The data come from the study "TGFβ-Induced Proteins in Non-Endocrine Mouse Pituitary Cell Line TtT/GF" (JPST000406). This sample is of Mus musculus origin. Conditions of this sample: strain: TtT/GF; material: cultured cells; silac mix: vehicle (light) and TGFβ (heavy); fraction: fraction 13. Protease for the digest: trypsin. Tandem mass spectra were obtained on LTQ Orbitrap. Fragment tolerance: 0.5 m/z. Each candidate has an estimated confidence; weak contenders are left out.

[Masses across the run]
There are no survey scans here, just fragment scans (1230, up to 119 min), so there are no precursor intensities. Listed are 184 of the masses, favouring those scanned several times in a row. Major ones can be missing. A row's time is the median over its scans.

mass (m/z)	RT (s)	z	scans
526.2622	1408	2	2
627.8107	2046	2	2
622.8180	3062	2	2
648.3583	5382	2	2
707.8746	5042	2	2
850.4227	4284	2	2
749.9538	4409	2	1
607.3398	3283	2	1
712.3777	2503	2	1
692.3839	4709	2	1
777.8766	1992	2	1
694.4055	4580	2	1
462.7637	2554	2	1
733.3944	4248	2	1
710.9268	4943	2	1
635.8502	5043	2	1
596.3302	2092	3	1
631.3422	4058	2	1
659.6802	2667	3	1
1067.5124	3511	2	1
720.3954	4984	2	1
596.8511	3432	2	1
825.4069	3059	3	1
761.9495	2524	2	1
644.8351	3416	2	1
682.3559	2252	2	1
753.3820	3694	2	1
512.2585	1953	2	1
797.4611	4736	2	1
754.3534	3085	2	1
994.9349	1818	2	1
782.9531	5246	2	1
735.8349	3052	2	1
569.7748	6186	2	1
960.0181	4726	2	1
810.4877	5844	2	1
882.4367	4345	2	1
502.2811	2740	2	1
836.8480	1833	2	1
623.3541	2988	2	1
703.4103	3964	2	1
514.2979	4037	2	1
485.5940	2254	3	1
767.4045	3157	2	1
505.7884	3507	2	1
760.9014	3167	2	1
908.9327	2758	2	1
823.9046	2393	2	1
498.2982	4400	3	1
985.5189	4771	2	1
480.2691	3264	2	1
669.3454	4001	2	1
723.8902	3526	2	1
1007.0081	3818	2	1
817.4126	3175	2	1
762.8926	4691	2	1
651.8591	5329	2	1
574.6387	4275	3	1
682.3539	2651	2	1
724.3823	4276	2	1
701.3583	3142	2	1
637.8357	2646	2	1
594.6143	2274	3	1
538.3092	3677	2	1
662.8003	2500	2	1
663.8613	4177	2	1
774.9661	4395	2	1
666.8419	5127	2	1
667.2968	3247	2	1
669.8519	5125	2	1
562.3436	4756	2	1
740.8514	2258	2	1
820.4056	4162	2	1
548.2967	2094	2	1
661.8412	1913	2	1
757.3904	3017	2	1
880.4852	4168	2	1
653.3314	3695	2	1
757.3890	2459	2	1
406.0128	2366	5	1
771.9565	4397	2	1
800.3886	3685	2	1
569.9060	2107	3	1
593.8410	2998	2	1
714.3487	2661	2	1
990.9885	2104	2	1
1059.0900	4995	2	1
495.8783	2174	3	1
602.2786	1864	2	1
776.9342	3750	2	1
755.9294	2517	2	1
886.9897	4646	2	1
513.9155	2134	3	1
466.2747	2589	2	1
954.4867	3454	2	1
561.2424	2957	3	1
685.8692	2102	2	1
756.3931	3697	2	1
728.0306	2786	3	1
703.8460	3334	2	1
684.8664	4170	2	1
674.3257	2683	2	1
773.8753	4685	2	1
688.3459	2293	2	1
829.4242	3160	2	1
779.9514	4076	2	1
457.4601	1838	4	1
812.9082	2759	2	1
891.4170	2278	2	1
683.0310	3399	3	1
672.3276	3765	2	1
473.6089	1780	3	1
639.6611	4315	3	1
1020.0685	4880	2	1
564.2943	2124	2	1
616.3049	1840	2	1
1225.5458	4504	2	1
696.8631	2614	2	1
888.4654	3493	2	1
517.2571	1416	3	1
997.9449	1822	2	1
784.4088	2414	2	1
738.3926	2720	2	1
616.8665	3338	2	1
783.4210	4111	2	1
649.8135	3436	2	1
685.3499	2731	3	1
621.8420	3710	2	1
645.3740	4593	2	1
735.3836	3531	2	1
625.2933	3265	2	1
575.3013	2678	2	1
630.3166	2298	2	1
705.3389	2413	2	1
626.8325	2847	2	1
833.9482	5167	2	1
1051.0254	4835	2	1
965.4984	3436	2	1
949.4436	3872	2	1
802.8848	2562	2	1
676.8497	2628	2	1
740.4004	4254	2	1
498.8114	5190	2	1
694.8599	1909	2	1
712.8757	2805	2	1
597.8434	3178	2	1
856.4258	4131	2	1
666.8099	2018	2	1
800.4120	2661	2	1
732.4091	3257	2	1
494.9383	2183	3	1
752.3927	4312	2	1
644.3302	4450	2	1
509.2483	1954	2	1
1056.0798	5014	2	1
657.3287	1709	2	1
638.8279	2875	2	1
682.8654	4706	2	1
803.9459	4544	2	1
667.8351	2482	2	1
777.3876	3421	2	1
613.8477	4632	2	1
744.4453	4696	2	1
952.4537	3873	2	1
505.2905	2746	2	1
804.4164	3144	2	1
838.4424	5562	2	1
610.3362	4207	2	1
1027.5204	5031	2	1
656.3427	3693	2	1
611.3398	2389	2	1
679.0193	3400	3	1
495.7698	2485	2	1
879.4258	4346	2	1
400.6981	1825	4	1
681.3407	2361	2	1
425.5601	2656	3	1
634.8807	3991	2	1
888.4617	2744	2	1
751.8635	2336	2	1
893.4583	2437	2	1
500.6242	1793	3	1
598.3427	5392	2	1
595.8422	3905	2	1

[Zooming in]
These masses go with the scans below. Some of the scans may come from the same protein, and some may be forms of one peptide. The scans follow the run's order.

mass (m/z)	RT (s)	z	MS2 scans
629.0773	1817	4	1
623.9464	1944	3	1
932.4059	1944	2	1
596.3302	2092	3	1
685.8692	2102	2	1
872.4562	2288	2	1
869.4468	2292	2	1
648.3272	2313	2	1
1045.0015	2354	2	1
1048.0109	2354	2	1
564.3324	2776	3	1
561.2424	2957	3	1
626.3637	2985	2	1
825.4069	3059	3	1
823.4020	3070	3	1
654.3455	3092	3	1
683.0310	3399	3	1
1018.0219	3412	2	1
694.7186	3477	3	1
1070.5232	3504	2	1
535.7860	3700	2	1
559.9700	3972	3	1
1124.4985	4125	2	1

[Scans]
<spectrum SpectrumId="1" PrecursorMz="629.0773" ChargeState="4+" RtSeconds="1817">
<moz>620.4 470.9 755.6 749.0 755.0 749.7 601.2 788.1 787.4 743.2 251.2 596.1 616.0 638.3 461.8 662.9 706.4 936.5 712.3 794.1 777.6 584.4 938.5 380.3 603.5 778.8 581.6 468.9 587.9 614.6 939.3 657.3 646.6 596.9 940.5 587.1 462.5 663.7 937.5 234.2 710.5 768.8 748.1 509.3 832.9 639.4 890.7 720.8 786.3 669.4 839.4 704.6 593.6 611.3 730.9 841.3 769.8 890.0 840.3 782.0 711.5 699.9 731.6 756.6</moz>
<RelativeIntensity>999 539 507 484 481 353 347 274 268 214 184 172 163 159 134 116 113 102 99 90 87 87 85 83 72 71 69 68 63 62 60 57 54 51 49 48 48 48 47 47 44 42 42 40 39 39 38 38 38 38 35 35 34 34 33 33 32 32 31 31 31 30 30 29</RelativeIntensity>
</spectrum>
Putative IDs:
#1 LHEEEPPQNMK[Label:13C(6)]PHPGSDK[Label:13C(6)]PLSK[Label:13C(6)], 99%
Fragment ions: 251.2 (b2) | 380.3 (b3) | 470.9 (y9^2) | 509.3 (b4) | 584.4 (y5) | 638.3 (b5) | 639.4 (b5 iso1) | 712.3 (y19^3) | 755.0 (y20^3) | 777.6 (y14^2) | 787.4 (b13^2) | 890.0 (y16^2) | 938.5 (y17^2) | 940.5 (y9)

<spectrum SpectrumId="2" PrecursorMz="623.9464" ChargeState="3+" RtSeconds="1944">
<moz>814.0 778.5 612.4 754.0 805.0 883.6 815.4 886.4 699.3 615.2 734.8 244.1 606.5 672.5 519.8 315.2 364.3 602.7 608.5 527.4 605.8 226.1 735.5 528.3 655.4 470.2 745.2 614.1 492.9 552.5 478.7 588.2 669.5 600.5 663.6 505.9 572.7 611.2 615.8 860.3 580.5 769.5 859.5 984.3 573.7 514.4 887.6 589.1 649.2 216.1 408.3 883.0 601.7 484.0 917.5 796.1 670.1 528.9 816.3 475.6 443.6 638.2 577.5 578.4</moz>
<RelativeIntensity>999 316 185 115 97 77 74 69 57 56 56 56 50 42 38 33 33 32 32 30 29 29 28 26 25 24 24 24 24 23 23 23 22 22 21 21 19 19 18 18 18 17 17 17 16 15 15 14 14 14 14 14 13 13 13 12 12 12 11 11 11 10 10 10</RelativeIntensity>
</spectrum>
Putative IDs:
#1 NEASATHC[Carbamidomethyl]IAC[Carbamidomethyl]QYPNK[Label:13C(6)], 99%
Fragment ions: 226.1 (b2-18) | 244.1 (b2) | 315.2 (b3) | 364.3 (y3) | 492.9 (b9^2) | 527.4 (y4) | 608.5 (b11^2) | 655.4 (y5) | 672.5 (b12^2) | 699.3 (y11^2) | 734.8 (y12^2) | 754.0 (b13^2) | 778.5 (y13^2) | 805.0 (y14-18^2) | 814.0 (y14^2) | 815.4 (y6) | 816.3 (y6 iso1) | 886.4 (y7) | 887.6 (y7 iso1)

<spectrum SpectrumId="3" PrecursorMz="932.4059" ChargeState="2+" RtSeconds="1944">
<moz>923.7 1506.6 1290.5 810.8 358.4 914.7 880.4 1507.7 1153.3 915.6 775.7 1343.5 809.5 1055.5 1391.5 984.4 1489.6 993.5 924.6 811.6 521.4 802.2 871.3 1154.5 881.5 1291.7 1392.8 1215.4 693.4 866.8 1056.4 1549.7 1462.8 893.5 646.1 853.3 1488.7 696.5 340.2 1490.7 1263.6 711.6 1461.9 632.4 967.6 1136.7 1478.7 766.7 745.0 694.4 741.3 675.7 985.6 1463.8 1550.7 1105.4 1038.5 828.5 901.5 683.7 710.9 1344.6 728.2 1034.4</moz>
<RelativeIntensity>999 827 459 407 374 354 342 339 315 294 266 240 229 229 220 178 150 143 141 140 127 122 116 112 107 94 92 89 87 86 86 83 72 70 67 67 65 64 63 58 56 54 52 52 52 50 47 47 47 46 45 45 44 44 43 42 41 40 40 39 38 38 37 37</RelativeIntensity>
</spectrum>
Against scan 2, this peptide measures about 6.02 Da lighter. Shifted by that mass, divided by the ion's charge: scan 2's y3 to 358.4, y4 to 521.4, y6 to 809.5, y7 to 880.4, y11^2 to 696.5.
Putative IDs:
#1 NEASATHC[Carbamidomethyl]IAC[Carbamidomethyl]QYPNK, 99%
Fragment ions: 340.2 (y3-18) | 358.4 (y3) | 521.4 (y4) | 632.4 (y5-17) | 646.1 (y10^2) | 693.4 (b7-18) | 696.5 (y11^2) | 775.7 (y13^2) | 809.5 (y6) | 810.8 (y14^2) | 853.3 (b8-18) | 871.3 (b8) | 880.4 (y7) | 881.5 (y7 iso1) | 923.7 (precursor-18^2) | 967.6 (b9-17) | 984.4 (b9) | 985.6 (b9 iso1) | 993.5 (y8) | 1038.5 (b10-17) | 1055.5 (b10) | 1056.4 (b10 iso1) | 1153.3 (y9) | 1154.5 (y9 iso1) | 1215.4 (b11) | 1290.5 (y10) | 1291.7 (y10 iso1) | 1343.5 (b12) | 1344.6 (b12 iso1) | 1391.5 (y11) | 1462.8 (y12) | 1463.8 (y12 iso1) | 1478.7 (a13) | 1488.7 (b13-18) | 1489.6 (b13-17) | 1490.7 (b13-17 iso1) | 1506.6 (b13) | 1507.7 (b13 iso1) | 1549.7 (y13) | 1550.7 (y13 iso1)

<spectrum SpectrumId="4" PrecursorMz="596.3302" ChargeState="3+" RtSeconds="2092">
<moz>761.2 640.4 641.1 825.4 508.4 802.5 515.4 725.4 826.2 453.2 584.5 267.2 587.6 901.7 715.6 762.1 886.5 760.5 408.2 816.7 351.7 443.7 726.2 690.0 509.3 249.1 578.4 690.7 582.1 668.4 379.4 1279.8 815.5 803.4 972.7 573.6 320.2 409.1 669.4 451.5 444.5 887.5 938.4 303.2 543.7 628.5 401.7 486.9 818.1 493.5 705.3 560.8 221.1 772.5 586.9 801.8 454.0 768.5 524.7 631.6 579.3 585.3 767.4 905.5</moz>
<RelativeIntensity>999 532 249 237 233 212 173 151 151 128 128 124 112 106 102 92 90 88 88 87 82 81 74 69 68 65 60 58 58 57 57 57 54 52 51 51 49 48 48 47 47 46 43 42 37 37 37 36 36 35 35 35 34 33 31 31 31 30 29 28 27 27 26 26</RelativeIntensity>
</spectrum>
Putative IDs:
#1 HEAAVPPLAVSSSR[Label:13C(6)]PEK[Label:13C(6)], 99%
Fragment ions: 249.1 (b2-18) | 267.2 (b2) | 320.2 (b3-18) | 351.7 (b7^2) | 379.4 (y3) | 408.2 (b8^2) | 443.7 (b9^2) | 451.5 (y8^2) | 486.9 (y9^2) | 493.5 (b10^2) | 508.4 (b5) | 509.3 (b5 iso1) | 628.5 (y5) | 640.4 (y12^2) | 690.0 (y13^2) | 715.6 (y6) | 725.4 (y14^2) | 761.2 (y15^2) | 802.5 (y7) | 803.4 (y7 iso1) | 815.5 (b8) | 816.7 (y16-18^2) | 818.1 (b16^2) | 825.4 (y16^2) | 886.5 (b9) | 887.5 (b9 iso1) | 901.7 (y8) | 972.7 (y9) | 1279.8 (y12)

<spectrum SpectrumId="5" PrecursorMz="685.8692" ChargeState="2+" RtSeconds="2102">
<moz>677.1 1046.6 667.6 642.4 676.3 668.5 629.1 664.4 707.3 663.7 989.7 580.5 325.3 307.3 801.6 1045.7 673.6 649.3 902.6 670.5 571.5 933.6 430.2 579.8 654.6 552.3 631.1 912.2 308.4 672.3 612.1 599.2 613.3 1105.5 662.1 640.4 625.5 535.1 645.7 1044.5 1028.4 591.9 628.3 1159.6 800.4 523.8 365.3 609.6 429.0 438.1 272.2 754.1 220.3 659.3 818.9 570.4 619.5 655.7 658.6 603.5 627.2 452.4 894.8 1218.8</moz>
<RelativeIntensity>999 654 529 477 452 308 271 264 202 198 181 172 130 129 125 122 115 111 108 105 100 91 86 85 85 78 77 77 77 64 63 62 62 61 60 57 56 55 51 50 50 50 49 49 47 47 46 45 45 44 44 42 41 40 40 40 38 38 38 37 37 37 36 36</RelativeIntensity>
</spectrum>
Putative IDs:
#1 NPLGSTHPEATLK[Label:13C(6)], 99%
Fragment ions: 307.3 (b3-18) | 325.3 (b3) | 365.3 (b4-17) | 452.4 (b5-17) | 552.3 (b6-18) | 570.4 (b6) | 571.5 (y11-18^2) | 580.5 (y11^2) | 629.1 (y12^2) | 664.4 (y6) | 677.1 (precursor-18^2) | 707.3 (b7) | 801.6 (y7) | 902.6 (y8) | 933.6 (b9) | 989.7 (y9) | 1046.6 (y10) | 1105.5 (b11) | 1218.8 (b12)

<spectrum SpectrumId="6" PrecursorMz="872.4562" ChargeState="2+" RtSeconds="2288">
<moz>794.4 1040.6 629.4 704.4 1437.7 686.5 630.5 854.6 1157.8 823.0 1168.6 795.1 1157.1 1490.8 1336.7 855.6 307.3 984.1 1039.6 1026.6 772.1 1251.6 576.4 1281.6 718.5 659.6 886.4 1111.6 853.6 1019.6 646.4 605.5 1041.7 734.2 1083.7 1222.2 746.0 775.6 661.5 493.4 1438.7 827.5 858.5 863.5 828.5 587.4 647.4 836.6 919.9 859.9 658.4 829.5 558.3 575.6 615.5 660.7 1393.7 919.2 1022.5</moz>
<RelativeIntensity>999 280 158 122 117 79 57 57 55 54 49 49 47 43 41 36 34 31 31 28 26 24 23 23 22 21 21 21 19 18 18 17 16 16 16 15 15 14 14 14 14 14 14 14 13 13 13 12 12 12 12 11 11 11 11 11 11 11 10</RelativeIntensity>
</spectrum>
Putative IDs:
#1 VGPPGPAGAPGPAGPAGEPGK[Label:13C(6)], 99%
Fragment ions: 307.3 (y3) | 576.4 (b7) | 686.5 (b9-18) | 704.4 (b9) | 718.5 (y8) | 794.4 (y19^2) | 823.0 (y20^2) | 858.5 (b11) | 886.4 (y10) | 1026.6 (b13) | 1040.6 (y12) | 1041.7 (y12 iso1) | 1111.6 (y13) | 1168.6 (y14) | 1251.6 (b16) | 1336.7 (y16) | 1437.7 (b18) | 1438.7 (b18 iso1) | 1490.8 (y18)

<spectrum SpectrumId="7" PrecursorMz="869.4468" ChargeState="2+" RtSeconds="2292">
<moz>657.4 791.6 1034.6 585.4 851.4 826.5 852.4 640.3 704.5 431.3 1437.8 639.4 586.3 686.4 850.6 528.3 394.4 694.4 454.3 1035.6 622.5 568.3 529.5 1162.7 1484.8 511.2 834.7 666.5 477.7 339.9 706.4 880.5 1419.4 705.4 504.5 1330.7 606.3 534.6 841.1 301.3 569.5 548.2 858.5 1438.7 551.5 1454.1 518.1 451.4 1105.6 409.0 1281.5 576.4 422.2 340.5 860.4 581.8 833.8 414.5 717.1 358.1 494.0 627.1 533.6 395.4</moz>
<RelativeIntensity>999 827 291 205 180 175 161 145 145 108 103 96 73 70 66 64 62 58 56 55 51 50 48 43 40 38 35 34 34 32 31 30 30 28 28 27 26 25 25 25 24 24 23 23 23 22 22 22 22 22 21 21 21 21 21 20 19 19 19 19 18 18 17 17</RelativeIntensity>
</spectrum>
Against scan 6, the neutral mass is about 6.02 Da lighter. The peaks in common include scan 6's b7, b9, b11 and b18. Shifted by that mass: that scan's y3 to 301.3, y10 to 880.5, y12 to 1034.6, y13 to 1105.6, y16 to 1330.7.
Putative IDs:
#1 VGPPGPAGAPGPAGPAGEPGK, 90%
Fragment ions: 301.3 (y3) | 576.4 (b7) | 686.4 (b9-18) | 704.5 (b9) | 705.4 (b9 iso1) | 791.6 (y19^2) | 858.5 (b11) | 880.5 (y10) | 1034.6 (y12) | 1035.6 (y12 iso1) | 1105.6 (y13) | 1330.7 (y16) | 1437.8 (b18) | 1438.7 (b18 iso1) | 1484.8 (y18)

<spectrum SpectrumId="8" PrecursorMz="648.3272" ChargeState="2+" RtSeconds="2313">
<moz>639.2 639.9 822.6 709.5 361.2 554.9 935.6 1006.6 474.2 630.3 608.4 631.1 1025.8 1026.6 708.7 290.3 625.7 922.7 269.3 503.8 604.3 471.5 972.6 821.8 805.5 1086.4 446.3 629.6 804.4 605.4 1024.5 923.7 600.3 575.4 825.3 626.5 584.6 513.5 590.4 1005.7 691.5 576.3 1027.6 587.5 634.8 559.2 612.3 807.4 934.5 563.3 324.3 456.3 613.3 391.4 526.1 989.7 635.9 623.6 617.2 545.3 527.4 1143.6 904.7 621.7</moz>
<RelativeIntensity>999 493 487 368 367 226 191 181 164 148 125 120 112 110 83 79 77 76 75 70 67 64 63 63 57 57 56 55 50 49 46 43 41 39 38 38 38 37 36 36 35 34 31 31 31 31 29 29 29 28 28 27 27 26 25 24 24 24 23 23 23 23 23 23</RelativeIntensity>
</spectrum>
Putative IDs:
#1 C[Carbamidomethyl]EAIITHFNGK[Label:13C(6)], 99%
Fragment ions: 290.3 (b2) | 324.3 (y3) | 361.2 (b3) | 446.3 (a4) | 456.3 (b4-18) | 471.5 (y4) | 474.2 (b4) | 587.5 (b5) | 608.4 (y5) | 639.2 (precursor-18^2) | 691.5 (y6-18) | 709.5 (y6) | 805.5 (y7-17) | 807.4 (b7-18) | 822.6 (y7) | 935.6 (y8) | 972.6 (b8) | 989.7 (y9-17) | 1006.6 (y9) | 1086.4 (b9) | 1143.6 (b10)

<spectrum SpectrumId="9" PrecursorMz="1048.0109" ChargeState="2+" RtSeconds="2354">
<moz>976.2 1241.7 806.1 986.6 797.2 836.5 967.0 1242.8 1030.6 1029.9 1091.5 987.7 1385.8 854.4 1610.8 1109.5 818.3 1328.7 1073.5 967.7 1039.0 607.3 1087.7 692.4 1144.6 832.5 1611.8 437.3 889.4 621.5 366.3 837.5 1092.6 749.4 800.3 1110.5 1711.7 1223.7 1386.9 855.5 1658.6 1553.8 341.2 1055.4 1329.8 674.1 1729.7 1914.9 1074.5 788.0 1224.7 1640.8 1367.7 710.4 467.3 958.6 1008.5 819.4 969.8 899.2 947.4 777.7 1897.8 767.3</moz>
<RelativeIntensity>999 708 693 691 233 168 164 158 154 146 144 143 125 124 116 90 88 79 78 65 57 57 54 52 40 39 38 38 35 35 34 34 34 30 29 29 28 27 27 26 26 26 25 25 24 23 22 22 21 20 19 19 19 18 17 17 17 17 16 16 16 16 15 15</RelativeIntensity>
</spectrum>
Putative IDs:
#1 GSPGADGPAGSPGTPGPQGIAGQR[Label:13C(6)], 99%
Fragment ions: 366.3 (y3) | 437.3 (y4) | 607.3 (y6) | 692.4 (b9-18) | 710.4 (b9) | 749.4 (b10-18) | 767.3 (b10) | 797.2 (y18-18^2) | 806.1 (y18^2) | 832.5 (y8) | 836.5 (b11-18) | 837.5 (b11-18 iso1) | 854.4 (b11) | 855.5 (b11 iso1) | 889.4 (y9) | 967.0 (y22-18^2) | 976.2 (y22^2) | 986.6 (y10) | 987.7 (y10 iso1) | 1008.5 (b13) | 1039.0 (precursor-18^2) | 1087.7 (y11) | 1091.5 (b14-18) | 1092.6 (b14-18 iso1) | 1109.5 (b14) | 1110.5 (b14 iso1) | 1144.6 (y12) | 1223.7 (y13-18) | 1241.7 (y13) | 1242.8 (y13 iso1) | 1328.7 (y14) | 1329.8 (y14 iso1) | 1385.8 (y15) | 1386.9 (y15 iso1) | 1553.8 (y17) | 1610.8 (y18) | 1611.8 (y18 iso1) | 1640.8 (b20-18) | 1658.6 (b20) | 1711.7 (b21-18) | 1729.7 (b21) | 1914.9 (b23)

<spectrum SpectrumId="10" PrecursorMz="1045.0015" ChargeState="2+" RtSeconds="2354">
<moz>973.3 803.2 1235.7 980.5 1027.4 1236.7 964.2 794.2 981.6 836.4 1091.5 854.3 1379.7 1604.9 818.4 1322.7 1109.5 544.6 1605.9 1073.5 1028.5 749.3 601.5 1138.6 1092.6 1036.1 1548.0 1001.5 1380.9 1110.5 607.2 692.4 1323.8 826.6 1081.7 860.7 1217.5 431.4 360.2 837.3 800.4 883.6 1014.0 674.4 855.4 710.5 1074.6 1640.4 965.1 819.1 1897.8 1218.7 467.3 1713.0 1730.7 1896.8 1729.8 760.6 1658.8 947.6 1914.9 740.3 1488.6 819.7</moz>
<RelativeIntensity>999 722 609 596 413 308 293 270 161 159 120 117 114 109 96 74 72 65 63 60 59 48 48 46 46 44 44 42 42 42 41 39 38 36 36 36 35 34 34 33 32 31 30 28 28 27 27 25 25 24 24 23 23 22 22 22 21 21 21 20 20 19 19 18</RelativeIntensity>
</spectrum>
Compared with scan 9, this peptide measures about 6.02 Da lighter. The peaks in common include scan 9's b9, b11, b14, b20, b21 and b23. Shifted by that mass: scan 9's y3 to 360.2, y4 to 431.4, y6 to 601.5, y8 to 826.6, y9 to 883.6.
Putative IDs:
#1 GSPGADGPAGSPGTPGPQGIAGQR, 99%
Fragment ions: 360.2 (y3) | 431.4 (y4) | 467.3 (b6-18) | 601.5 (y6) | 692.4 (b9-18) | 710.5 (b9) | 749.3 (b10-18) | 794.2 (y18-18^2) | 803.2 (y18^2) | 826.6 (y8) | 836.4 (b11-18) | 854.3 (b11) | 855.4 (b11 iso1) | 883.6 (y9) | 964.2 (y22-18^2) | 973.3 (y22^2) | 980.5 (y10) | 981.6 (y10 iso1) | 1036.1 (precursor-18^2) | 1081.7 (y11) | 1091.5 (b14-18) | 1092.6 (b14-18 iso1) | 1109.5 (b14) | 1110.5 (b14 iso1) | 1138.6 (y12) | 1235.7 (y13) | 1236.7 (y13 iso1) | 1322.7 (y14) | 1323.8 (y14 iso1) | 1379.7 (y15) | 1380.9 (y15 iso1) | 1488.6 (b18) | 1604.9 (y18) | 1605.9 (y18 iso1) | 1658.8 (b20) | 1729.8 (b21) | 1730.7 (b21 iso1) | 1896.8 (b23-18) | 1897.8 (b23-18 iso1) | 1914.9 (b23)

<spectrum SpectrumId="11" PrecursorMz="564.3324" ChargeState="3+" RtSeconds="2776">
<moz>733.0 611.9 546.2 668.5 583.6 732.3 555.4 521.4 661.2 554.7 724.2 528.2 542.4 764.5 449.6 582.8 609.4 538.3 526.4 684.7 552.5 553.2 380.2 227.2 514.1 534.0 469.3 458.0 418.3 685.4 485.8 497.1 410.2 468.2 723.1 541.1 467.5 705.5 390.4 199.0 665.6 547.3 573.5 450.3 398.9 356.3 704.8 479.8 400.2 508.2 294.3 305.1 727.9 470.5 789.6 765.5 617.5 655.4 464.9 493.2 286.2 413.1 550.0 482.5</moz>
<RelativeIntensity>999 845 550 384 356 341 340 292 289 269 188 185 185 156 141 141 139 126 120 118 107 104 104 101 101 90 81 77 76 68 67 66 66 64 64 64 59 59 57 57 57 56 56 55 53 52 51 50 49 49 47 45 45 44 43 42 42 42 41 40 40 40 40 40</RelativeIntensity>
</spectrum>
Putative IDs:
#1 LLELGPK[Label:13C(6)]PEVAQQTR[Label:13C(6)], 99%
Fragment ions: 227.2 (b2) | 356.3 (b3) | 410.2 (y3) | 469.3 (b4) | 526.4 (b5) | 538.3 (y4) | 583.6 (y10^2) | 609.4 (y5) | 611.9 (y11^2) | 668.5 (y12^2) | 705.5 (b13^2) | 733.0 (y13^2) | 789.6 (y14^2)

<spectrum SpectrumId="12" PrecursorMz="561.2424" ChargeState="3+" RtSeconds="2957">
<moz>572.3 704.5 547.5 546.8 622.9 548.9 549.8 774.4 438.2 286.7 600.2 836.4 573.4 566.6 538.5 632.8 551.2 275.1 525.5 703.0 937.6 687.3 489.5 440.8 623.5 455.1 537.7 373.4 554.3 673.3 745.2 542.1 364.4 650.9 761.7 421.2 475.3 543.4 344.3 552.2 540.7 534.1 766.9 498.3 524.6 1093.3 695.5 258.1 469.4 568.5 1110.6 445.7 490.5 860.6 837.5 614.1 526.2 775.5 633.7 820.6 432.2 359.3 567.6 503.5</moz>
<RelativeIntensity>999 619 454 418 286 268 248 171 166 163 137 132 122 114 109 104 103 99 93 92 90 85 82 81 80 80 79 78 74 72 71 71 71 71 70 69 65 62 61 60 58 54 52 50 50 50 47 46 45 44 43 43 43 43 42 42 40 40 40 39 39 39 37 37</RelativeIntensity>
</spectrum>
Putative IDs:
#1 C[Carbamidomethyl]NYLGHYSDPMYR[Label:13C(6)], 99%
Fragment ions: 258.1 (b2-17) | 275.1 (b2) | 286.7 (y4^2) | 344.3 (y2) | 373.4 (b6^2) | 421.2 (b3-17) | 438.2 (b3) | 455.1 (b7^2) | 469.4 (y7^2) | 475.3 (y3) | 498.3 (b8^2) | 537.7 (y8^2) | 546.8 (b9-18^2) | 551.2 (b4) | 554.3 (y4-18) | 566.6 (y9^2) | 572.3 (y4) | 573.4 (y4 iso1) | 622.9 (y10^2) | 687.3 (y5) | 704.5 (y11^2) | 774.4 (y6) | 775.5 (y6 iso1) | 937.6 (y7) | 1110.6 (b9)

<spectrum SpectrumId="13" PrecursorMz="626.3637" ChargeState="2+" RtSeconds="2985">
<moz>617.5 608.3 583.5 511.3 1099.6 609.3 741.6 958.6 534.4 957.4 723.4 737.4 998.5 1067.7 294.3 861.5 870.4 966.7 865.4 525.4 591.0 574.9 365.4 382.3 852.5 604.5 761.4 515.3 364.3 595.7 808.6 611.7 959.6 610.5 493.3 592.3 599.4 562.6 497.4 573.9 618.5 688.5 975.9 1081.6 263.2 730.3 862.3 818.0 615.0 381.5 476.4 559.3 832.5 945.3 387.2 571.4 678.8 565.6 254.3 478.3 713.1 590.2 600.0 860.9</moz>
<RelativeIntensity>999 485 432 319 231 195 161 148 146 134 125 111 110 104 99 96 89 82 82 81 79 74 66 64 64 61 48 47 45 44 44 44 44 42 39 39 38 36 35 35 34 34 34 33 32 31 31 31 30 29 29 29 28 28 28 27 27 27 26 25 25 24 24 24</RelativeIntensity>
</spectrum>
Putative IDs:
#1 ALTTQLIEQTK[Label:13C(6)], 99%
Fragment ions: 254.3 (y2) | 382.3 (y3) | 387.2 (b4) | 493.3 (y4-18) | 497.4 (b5-18) | 511.3 (y4) | 515.3 (b5) | 525.4 (y9-18^2) | 534.4 (y9^2) | 617.5 (precursor-18^2) | 723.4 (b7-18) | 737.4 (y6) | 741.6 (b7) | 852.5 (b8-18) | 865.4 (y7) | 870.4 (b8) | 966.7 (y8) | 998.5 (b9) | 1067.7 (y9) | 1081.6 (b10-18) | 1099.6 (b10)

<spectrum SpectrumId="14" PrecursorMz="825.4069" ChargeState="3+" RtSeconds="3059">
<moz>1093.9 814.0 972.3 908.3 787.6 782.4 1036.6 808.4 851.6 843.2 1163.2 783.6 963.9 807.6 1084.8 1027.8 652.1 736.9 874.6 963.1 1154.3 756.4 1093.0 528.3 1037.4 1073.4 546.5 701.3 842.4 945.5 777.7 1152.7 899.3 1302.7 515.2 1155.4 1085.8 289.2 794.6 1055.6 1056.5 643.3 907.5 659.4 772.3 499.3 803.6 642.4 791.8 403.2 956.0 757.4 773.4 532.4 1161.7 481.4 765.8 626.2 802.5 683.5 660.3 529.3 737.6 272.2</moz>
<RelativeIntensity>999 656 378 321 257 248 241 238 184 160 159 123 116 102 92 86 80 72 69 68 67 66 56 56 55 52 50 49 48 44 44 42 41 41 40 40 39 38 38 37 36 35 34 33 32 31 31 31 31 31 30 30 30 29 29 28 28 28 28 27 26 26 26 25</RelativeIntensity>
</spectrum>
Putative IDs:
#1 C[Carbamidomethyl]QNEQLQTAVTQQASQIQQHK[Label:13C(6)], 99%
Fragment ions: 289.2 (b2) | 403.2 (b3) | 515.2 (b4-17) | 546.5 (y4) | 652.1 (y11^2) | 659.4 (y5) | 736.9 (y13^2) | 787.6 (y14^2 or y6) | 851.6 (y15^2) | 874.6 (y7) | 908.3 (y16^2) | 945.5 (y8) | 972.3 (y17^2) | 1027.8 (y18-18^2) | 1036.6 (y18^2) | 1073.4 (b9) | 1093.9 (y19^2) | 1161.7 (b20^2) | 1302.7 (y11)

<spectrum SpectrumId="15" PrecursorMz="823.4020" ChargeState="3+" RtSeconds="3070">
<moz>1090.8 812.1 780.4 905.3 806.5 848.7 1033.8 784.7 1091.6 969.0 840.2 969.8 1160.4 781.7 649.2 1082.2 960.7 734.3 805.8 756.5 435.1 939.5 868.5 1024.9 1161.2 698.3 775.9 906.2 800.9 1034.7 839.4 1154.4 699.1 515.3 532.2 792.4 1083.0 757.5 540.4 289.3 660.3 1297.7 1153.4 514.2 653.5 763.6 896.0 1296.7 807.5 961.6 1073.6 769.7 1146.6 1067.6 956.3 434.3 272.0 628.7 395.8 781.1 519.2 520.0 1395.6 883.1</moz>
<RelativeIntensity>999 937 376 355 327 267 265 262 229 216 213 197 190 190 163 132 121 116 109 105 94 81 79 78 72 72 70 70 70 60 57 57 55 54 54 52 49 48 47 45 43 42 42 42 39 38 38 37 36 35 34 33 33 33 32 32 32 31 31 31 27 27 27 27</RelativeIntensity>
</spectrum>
Compared with scan 14, this peptide measures about 6.01 Da lighter. Shared peaks include scan 14's b2 and b9. Shifted by that mass: scan 14's y4 to 540.4, y5 to 653.5, y7 to 868.5, y8 to 939.5, y11 to 1296.7.
Putative IDs:
#1 C[Carbamidomethyl]QNEQLQTAVTQQASQIQQHK, 99%
Fragment ions: 272.0 (b2-17) | 289.3 (b2) | 435.1 (y7^2) | 514.2 (b4-18) | 532.2 (b4) | 540.4 (y4) | 649.2 (y11^2) | 653.5 (y5) | 660.3 (b5) | 698.3 (y12^2) | 734.3 (y13^2) | 756.5 (b13-18^2 or b6-17) | 781.7 (y6) | 784.7 (y14^2) | 800.9 (b14^2) | 848.7 (y15^2) | 868.5 (y7) | 905.3 (y16^2) | 939.5 (y8) | 969.0 (y17^2) | 1033.8 (y18^2) | 1067.6 (y9) | 1073.6 (b9) | 1090.8 (y19^2) | 1296.7 (y11) | 1395.6 (y12)

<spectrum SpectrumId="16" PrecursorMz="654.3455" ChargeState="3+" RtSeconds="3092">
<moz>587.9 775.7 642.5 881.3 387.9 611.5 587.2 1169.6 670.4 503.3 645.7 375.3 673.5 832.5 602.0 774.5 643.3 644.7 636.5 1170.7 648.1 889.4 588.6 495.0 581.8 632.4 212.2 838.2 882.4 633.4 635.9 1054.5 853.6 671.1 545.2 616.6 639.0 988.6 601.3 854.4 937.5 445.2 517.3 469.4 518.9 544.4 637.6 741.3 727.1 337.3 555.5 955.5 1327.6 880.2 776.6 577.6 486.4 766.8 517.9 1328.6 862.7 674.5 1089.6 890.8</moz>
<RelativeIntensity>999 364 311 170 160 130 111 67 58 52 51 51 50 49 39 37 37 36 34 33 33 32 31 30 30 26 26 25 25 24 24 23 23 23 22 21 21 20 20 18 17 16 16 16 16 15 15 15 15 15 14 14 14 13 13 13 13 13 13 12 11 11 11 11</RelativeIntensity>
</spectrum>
Putative IDs:
#1 EAPNPIHLTVDTGLQHGR[Label:13C(6)], 99%
Fragment ions: 375.3 (y3) | 387.9 (y7^2) | 495.0 (y9^2) | 503.3 (y4) | 545.2 (y10^2) | 587.9 (y16^3) | 602.0 (y11^2) | 611.5 (y17^3) | 635.9 (b12-18^2) | 670.4 (y12^2) | 774.5 (y7) | 775.7 (y14^2) | 832.5 (y15^2) | 853.6 (b16-18^2) | 881.3 (y16^2) | 889.4 (y8) | 988.6 (y9) | 1089.6 (y10) | 1169.6 (b11-18) | 1170.7 (b11-18 iso1)

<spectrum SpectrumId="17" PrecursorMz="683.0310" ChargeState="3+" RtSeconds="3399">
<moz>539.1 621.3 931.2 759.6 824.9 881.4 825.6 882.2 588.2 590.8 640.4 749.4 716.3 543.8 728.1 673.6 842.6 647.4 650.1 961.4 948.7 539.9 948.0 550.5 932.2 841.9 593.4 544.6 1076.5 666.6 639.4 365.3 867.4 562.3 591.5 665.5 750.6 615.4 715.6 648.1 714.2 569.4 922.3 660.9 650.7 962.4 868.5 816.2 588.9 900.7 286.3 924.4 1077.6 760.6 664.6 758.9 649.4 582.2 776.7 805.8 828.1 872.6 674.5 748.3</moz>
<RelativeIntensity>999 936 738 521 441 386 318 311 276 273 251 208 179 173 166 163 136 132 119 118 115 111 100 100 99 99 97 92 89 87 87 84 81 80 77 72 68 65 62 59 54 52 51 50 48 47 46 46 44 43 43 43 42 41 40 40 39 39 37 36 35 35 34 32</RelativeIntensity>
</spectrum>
Putative IDs:
#1 SVVLMSHLGR[Label:13C(6)]PDGVPMPDK[Label:13C(6)], 99%
Fragment ions: 286.3 (b3) | 365.3 (y3) | 543.8 (b10^2) | 550.5 (y15^3) | 562.3 (y10^2) | 588.2 (y16^3 or b17-18^3) | 590.8 (y11^2) | 593.4 (y5) | 621.3 (y17^3) | 647.4 (y12^2) | 650.1 (b12^2) | 716.3 (y13^2) | 728.1 (b14^2) | 749.4 (y7) | 750.6 (y7 iso1) | 759.6 (y14^2) | 776.7 (b15^2) | 824.9 (y15^2) | 841.9 (b16^2) | 867.4 (b8) | 868.5 (b8 iso1) | 881.4 (y16^2) | 924.4 (b9) | 931.2 (y17^2) | 948.0 (b18^2) | 961.4 (y9) | 962.4 (y9 iso1)

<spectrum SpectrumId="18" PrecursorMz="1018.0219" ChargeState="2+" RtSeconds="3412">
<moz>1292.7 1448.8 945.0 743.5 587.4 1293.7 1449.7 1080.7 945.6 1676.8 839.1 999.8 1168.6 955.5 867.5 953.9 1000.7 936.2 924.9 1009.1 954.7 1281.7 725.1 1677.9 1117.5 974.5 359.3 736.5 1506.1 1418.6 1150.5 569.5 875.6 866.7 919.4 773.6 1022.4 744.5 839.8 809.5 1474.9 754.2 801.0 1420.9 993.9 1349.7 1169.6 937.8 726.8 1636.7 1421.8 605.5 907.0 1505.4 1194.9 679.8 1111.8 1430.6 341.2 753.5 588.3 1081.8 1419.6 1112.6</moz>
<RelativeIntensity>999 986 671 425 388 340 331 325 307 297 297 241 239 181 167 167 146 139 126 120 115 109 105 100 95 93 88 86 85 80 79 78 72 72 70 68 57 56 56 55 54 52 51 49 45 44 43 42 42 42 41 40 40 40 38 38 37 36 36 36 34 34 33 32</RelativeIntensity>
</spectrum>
Compared with scan 17, this peptide measures about 12.04 Da lighter. The peaks in common include that scan's b8. Moved by the same mass, divided by the ion's charge: that scan's y14^2 to 753.5, y16^2 to 875.6, y17^2 to 924.9.
Putative IDs:
#1 SVVLMSHLGRPDGVPMPDK, 99%
Fragment ions: 341.2 (y3-18) | 359.3 (y3) | 569.5 (y5-18) | 587.4 (y5) | 588.3 (y5 iso1) | 725.1 (b14^2) | 736.5 (b7-18) | 743.5 (y7) | 744.5 (y7 iso1) | 753.5 (y14^2) | 839.1 (b16^2) | 867.5 (b8) | 875.6 (y16^2) | 924.9 (y17^2) | 936.2 (b18-18^2) | 945.0 (b18^2) | 955.5 (y9) | 974.5 (y18^2) | 1009.1 (precursor-18^2) | 1080.7 (b10) | 1081.8 (b10 iso1) | 1111.8 (y10) | 1112.6 (y10 iso1) | 1168.6 (y11) | 1169.6 (y11 iso1) | 1281.7 (y12) | 1292.7 (b12) | 1293.7 (b12 iso1) | 1349.7 (b13) | 1418.6 (y13) | 1419.6 (y13 iso1) | 1420.9 (a14) | 1448.8 (b14) | 1449.7 (b14 iso1) | 1636.7 (y15) | 1676.8 (b16) | 1677.9 (b16 iso1)

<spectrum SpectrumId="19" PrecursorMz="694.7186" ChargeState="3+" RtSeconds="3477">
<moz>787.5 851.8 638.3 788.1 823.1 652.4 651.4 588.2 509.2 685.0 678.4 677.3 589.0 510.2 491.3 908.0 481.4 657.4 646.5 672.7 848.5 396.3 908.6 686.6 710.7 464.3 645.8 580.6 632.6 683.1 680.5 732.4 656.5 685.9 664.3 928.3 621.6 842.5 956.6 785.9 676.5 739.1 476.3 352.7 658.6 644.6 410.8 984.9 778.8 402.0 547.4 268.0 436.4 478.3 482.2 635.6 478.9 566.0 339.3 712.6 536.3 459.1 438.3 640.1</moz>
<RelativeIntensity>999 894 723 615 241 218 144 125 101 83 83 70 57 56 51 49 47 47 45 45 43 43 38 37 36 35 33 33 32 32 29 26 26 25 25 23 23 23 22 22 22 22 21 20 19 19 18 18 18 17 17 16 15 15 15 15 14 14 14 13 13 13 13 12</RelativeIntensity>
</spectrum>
Putative IDs:
#1 LGPLGAPGEDGR[Label:13C(6)]PGPPGSIGIR[Label:13C(6)], 99%
Fragment ions: 464.3 (y4) | 491.3 (b6-18) | 509.2 (b6) | 588.2 (y12^2 or b7-18) | 638.3 (y20^3) | 645.8 (y13^2) | 651.4 (y21-18^3 or y21-17^3) | 710.7 (y14^2) | 739.1 (y15^2) | 787.5 (y16^2) | 823.1 (y17^2) | 851.8 (y18^2) | 908.0 (y19^2)

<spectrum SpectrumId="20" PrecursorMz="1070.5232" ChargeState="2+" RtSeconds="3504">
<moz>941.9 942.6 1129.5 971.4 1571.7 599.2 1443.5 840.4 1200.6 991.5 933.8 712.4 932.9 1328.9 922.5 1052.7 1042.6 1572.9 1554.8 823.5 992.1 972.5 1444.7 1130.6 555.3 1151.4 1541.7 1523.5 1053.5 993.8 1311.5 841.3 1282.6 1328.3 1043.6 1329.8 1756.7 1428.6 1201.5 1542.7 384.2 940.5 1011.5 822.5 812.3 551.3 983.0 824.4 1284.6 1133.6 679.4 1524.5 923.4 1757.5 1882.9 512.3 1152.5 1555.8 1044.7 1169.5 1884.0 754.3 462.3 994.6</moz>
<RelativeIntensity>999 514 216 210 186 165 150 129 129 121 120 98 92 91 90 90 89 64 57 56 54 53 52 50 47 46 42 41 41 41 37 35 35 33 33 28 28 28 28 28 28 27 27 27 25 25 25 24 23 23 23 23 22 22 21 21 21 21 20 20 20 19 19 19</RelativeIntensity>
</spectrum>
Putative IDs:
#1 ASVPTIQDQASAMQLSQC[Carbamidomethyl]AK[Label:13C(6)], 99%
Fragment ions: 384.2 (y3) | 512.3 (y4) | 551.3 (b6-18) | 599.2 (y5) | 679.4 (b7-18) | 712.4 (y6) | 812.3 (b8) | 822.5 (y7-18) | 823.5 (y7-17) | 824.4 (y7-17 iso1) | 840.4 (y7) | 841.3 (y7 iso1) | 922.5 (b9-18) | 932.9 (y17-18^2) | 940.5 (b9) | 941.9 (y17^2) | 971.4 (y8) | 972.5 (y8 iso1) | 991.5 (y18^2) | 1011.5 (b10) | 1042.6 (y9) | 1043.6 (y9 iso1) | 1129.5 (y10) | 1130.6 (y10 iso1) | 1169.5 (b12) | 1200.6 (y11) | 1201.5 (y11 iso1) | 1282.6 (b13-18) | 1311.5 (y12-17) | 1428.6 (b14) | 1443.5 (y13) | 1444.7 (y13 iso1) | 1541.7 (b15) | 1542.7 (b15 iso1) | 1554.8 (y14-17) | 1555.8 (y14-17 iso1) | 1571.7 (y14) | 1572.9 (y14 iso1) | 1756.7 (b17) | 1882.9 (y17) | 1884.0 (y17 iso1)

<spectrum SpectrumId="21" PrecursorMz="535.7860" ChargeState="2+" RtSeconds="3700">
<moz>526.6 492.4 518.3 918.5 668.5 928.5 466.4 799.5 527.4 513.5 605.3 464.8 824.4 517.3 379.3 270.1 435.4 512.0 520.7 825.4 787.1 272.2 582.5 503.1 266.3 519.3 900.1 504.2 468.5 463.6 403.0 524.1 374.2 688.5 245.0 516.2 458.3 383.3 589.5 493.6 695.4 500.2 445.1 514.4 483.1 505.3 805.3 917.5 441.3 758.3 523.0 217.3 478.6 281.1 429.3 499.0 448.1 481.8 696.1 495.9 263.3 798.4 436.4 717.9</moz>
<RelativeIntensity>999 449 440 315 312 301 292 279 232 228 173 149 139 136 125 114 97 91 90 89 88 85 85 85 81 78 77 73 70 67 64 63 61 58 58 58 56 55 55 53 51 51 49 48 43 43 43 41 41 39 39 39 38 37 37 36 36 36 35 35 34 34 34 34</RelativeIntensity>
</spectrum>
Putative IDs:
#1 AAEMMASLLK[Label:13C(6)], 99%
Fragment ions: 266.3 (y2) | 272.2 (b3) | 379.3 (y3) | 464.8 (y8^2) | 466.4 (y4) | 516.2 (b5-18) | 526.6 (precursor-18^2) | 605.3 (b6) | 668.5 (y6) | 799.5 (y7) | 805.3 (b8) | 918.5 (b9) | 928.5 (y8)

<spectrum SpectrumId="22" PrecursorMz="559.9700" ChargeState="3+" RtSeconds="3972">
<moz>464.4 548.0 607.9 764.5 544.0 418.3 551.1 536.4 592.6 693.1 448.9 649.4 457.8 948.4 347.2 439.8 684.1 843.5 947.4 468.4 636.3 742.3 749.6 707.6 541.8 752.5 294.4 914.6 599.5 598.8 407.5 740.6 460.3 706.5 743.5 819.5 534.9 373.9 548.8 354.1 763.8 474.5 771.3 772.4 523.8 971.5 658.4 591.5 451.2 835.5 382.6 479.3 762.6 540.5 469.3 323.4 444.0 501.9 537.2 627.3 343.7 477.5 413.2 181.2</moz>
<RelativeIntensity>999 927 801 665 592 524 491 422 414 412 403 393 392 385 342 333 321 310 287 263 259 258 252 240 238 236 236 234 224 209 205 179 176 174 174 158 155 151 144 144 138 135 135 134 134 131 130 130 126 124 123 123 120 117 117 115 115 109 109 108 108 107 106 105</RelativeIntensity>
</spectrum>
Putative IDs:
#1 SSGLHFLTAGDQGILR[Label:13C(6)], 99%
Fragment ions: 181.2 (y1) | 294.4 (y2) | 407.5 (y3) | 418.3 (y8^2) | 448.9 (b9-18^2) | 457.8 (b9^2) | 464.4 (y4) | 534.9 (b11-18^2) | 544.0 (b11^2) | 592.6 (y5) | 598.8 (y11^2 or b12-18^2) | 607.9 (b12^2) | 636.3 (b13^2) | 684.1 (b14-18^2) | 693.1 (b14^2) | 707.6 (y6) | 740.6 (b15-18^2) | 742.3 (b7) | 749.6 (b15^2) | 752.5 (y14^2) | 764.5 (y7) | 835.5 (y8) | 843.5 (b8) | 914.6 (b9) | 971.5 (b10)

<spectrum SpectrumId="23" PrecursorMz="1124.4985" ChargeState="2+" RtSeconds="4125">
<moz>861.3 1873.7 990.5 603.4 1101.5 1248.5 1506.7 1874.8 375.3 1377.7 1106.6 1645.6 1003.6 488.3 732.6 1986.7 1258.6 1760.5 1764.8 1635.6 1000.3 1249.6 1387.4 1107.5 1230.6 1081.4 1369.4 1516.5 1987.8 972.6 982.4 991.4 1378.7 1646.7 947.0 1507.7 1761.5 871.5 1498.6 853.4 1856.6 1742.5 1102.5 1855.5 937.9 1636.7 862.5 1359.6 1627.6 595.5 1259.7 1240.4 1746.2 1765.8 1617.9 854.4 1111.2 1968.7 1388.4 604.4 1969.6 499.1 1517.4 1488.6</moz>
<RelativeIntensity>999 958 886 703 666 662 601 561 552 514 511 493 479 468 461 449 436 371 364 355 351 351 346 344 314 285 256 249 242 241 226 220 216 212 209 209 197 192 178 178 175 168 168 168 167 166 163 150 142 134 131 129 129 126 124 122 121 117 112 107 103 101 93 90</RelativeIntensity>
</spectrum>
Putative IDs:
#1 ELLQEEEEEEEEEDILSR, 99%
Fragment ions: 375.3 (y3) | 488.3 (y4) | 595.5 (b5-18) | 603.4 (y5) | 604.4 (y5 iso1) | 732.6 (y6) | 853.4 (b7-18) | 861.3 (y7) | 862.5 (y7 iso1) | 871.5 (b7) | 937.9 (y15-18^2) | 947.0 (y15^2) | 972.6 (a8 or y8-18) | 982.4 (b8-18) | 990.5 (y8) | 991.4 (y8 iso1) | 1000.3 (b8) | 1003.6 (y16^2) | 1240.4 (b10-18) | 1248.5 (y10) | 1249.6 (y10 iso1) | 1258.6 (b10) | 1259.7 (b10 iso1) | 1359.6 (y11-18 or a11) | 1377.7 (y11) | 1378.7 (y11 iso1) | 1387.4 (b11) | 1388.4 (b11 iso1) | 1488.6 (y12-18 or a12) | 1498.6 (b12-18) | 1506.7 (y12) | 1507.7 (y12 iso1) | 1516.5 (b12) | 1517.4 (b12 iso1) | 1627.6 (b13-18) | 1635.6 (y13) | 1636.7 (y13 iso1) | 1645.6 (b13) | 1646.7 (b13 iso1) | 1760.5 (b14) | 1761.5 (b14 iso1) | 1764.8 (y14) | 1765.8 (y14 iso1) | 1873.7 (b15) | 1874.8 (b15 iso1) | 1968.7 (b16-18) | 1969.6 (b16-18 iso1) | 1986.7 (b16) | 1987.8 (b16 iso1)

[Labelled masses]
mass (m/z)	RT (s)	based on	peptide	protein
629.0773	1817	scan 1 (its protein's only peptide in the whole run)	LHEEEPPQNMK[Label:13C(6)]PHPGSDK[Label:13C(6)]PLSK[Label:13C(6)]	Eif2a (rests on one peptide)
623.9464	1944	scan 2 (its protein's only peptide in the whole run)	NEASATHC[Carbamidomethyl]IAC[Carbamidomethyl]QYPNK[Label:13C(6)]	Ranbp2 (rests on one peptide)
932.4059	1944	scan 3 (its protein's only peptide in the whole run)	NEASATHC[Carbamidomethyl]IAC[Carbamidomethyl]QYPNK	Ranbp2 (rests on one peptide)
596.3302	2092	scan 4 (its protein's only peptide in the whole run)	HEAAVPPLAVSSSR[Label:13C(6)]PEK[Label:13C(6)]	Zc3h14 (rests on one peptide)
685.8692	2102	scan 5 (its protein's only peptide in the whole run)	NPLGSTHPEATLK[Label:13C(6)]	Lrba (rests on one peptide)
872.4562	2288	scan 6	VGPPGPAGAPGPAGPAGEPGK[Label:13C(6)]	Col5a2
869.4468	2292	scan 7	VGPPGPAGAPGPAGPAGEPGK	Col5a2
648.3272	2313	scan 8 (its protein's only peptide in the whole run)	C[Carbamidomethyl]EAIITHFNGK[Label:13C(6)]	Rbms2 (rests on one peptide)
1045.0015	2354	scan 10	GSPGADGPAGSPGTPGPQGIAGQR	Col1a1
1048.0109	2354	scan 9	GSPGADGPAGSPGTPGPQGIAGQR[Label:13C(6)]	Col1a1
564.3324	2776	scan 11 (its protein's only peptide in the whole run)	LLELGPK[Label:13C(6)]PEVAQQTR[Label:13C(6)]	Copa (rests on one peptide)
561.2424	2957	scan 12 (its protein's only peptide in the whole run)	C[Carbamidomethyl]NYLGHYSDPMYR[Label:13C(6)]	Thbs1 (rests on one peptide)
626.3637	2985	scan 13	ALTTQLIEQTK[Label:13C(6)]	Thop1
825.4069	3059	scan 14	C[Carbamidomethyl]QNEQLQTAVTQQASQIQQHK[Label:13C(6)]	Uso1
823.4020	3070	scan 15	C[Carbamidomethyl]QNEQLQTAVTQQASQIQQHK	Uso1
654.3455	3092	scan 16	EAPNPIHLTVDTGLQHGR[Label:13C(6)]	Eif3f
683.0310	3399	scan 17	SVVLMSHLGR[Label:13C(6)]PDGVPMPDK[Label:13C(6)]	Pgk1
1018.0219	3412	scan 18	SVVLMSHLGRPDGVPMPDK	Pgk1
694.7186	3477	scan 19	LGPLGAPGEDGR[Label:13C(6)]PGPPGSIGIR[Label:13C(6)]	Col5a2
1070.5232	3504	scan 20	ASVPTIQDQASAMQLSQC[Carbamidomethyl]AK[Label:13C(6)]	Tln1
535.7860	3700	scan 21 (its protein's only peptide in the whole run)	AAEMMASLLK[Label:13C(6)]	Kif5b (rests on one peptide)
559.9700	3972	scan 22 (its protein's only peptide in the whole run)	SSGLHFLTAGDQGILR[Label:13C(6)]	Tbl3 (rests on one peptide)
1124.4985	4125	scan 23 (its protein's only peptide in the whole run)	ELLQEEEEEEEEEDILSR	P3h3 (rests on one peptide)

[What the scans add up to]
- Scans 6, 7 and 19: 2 peptides of Collagen alpha-2(V) chain (Col5a2, Q3U962). These scans cover residues 585-606 and 915-935 of its 1497 residues.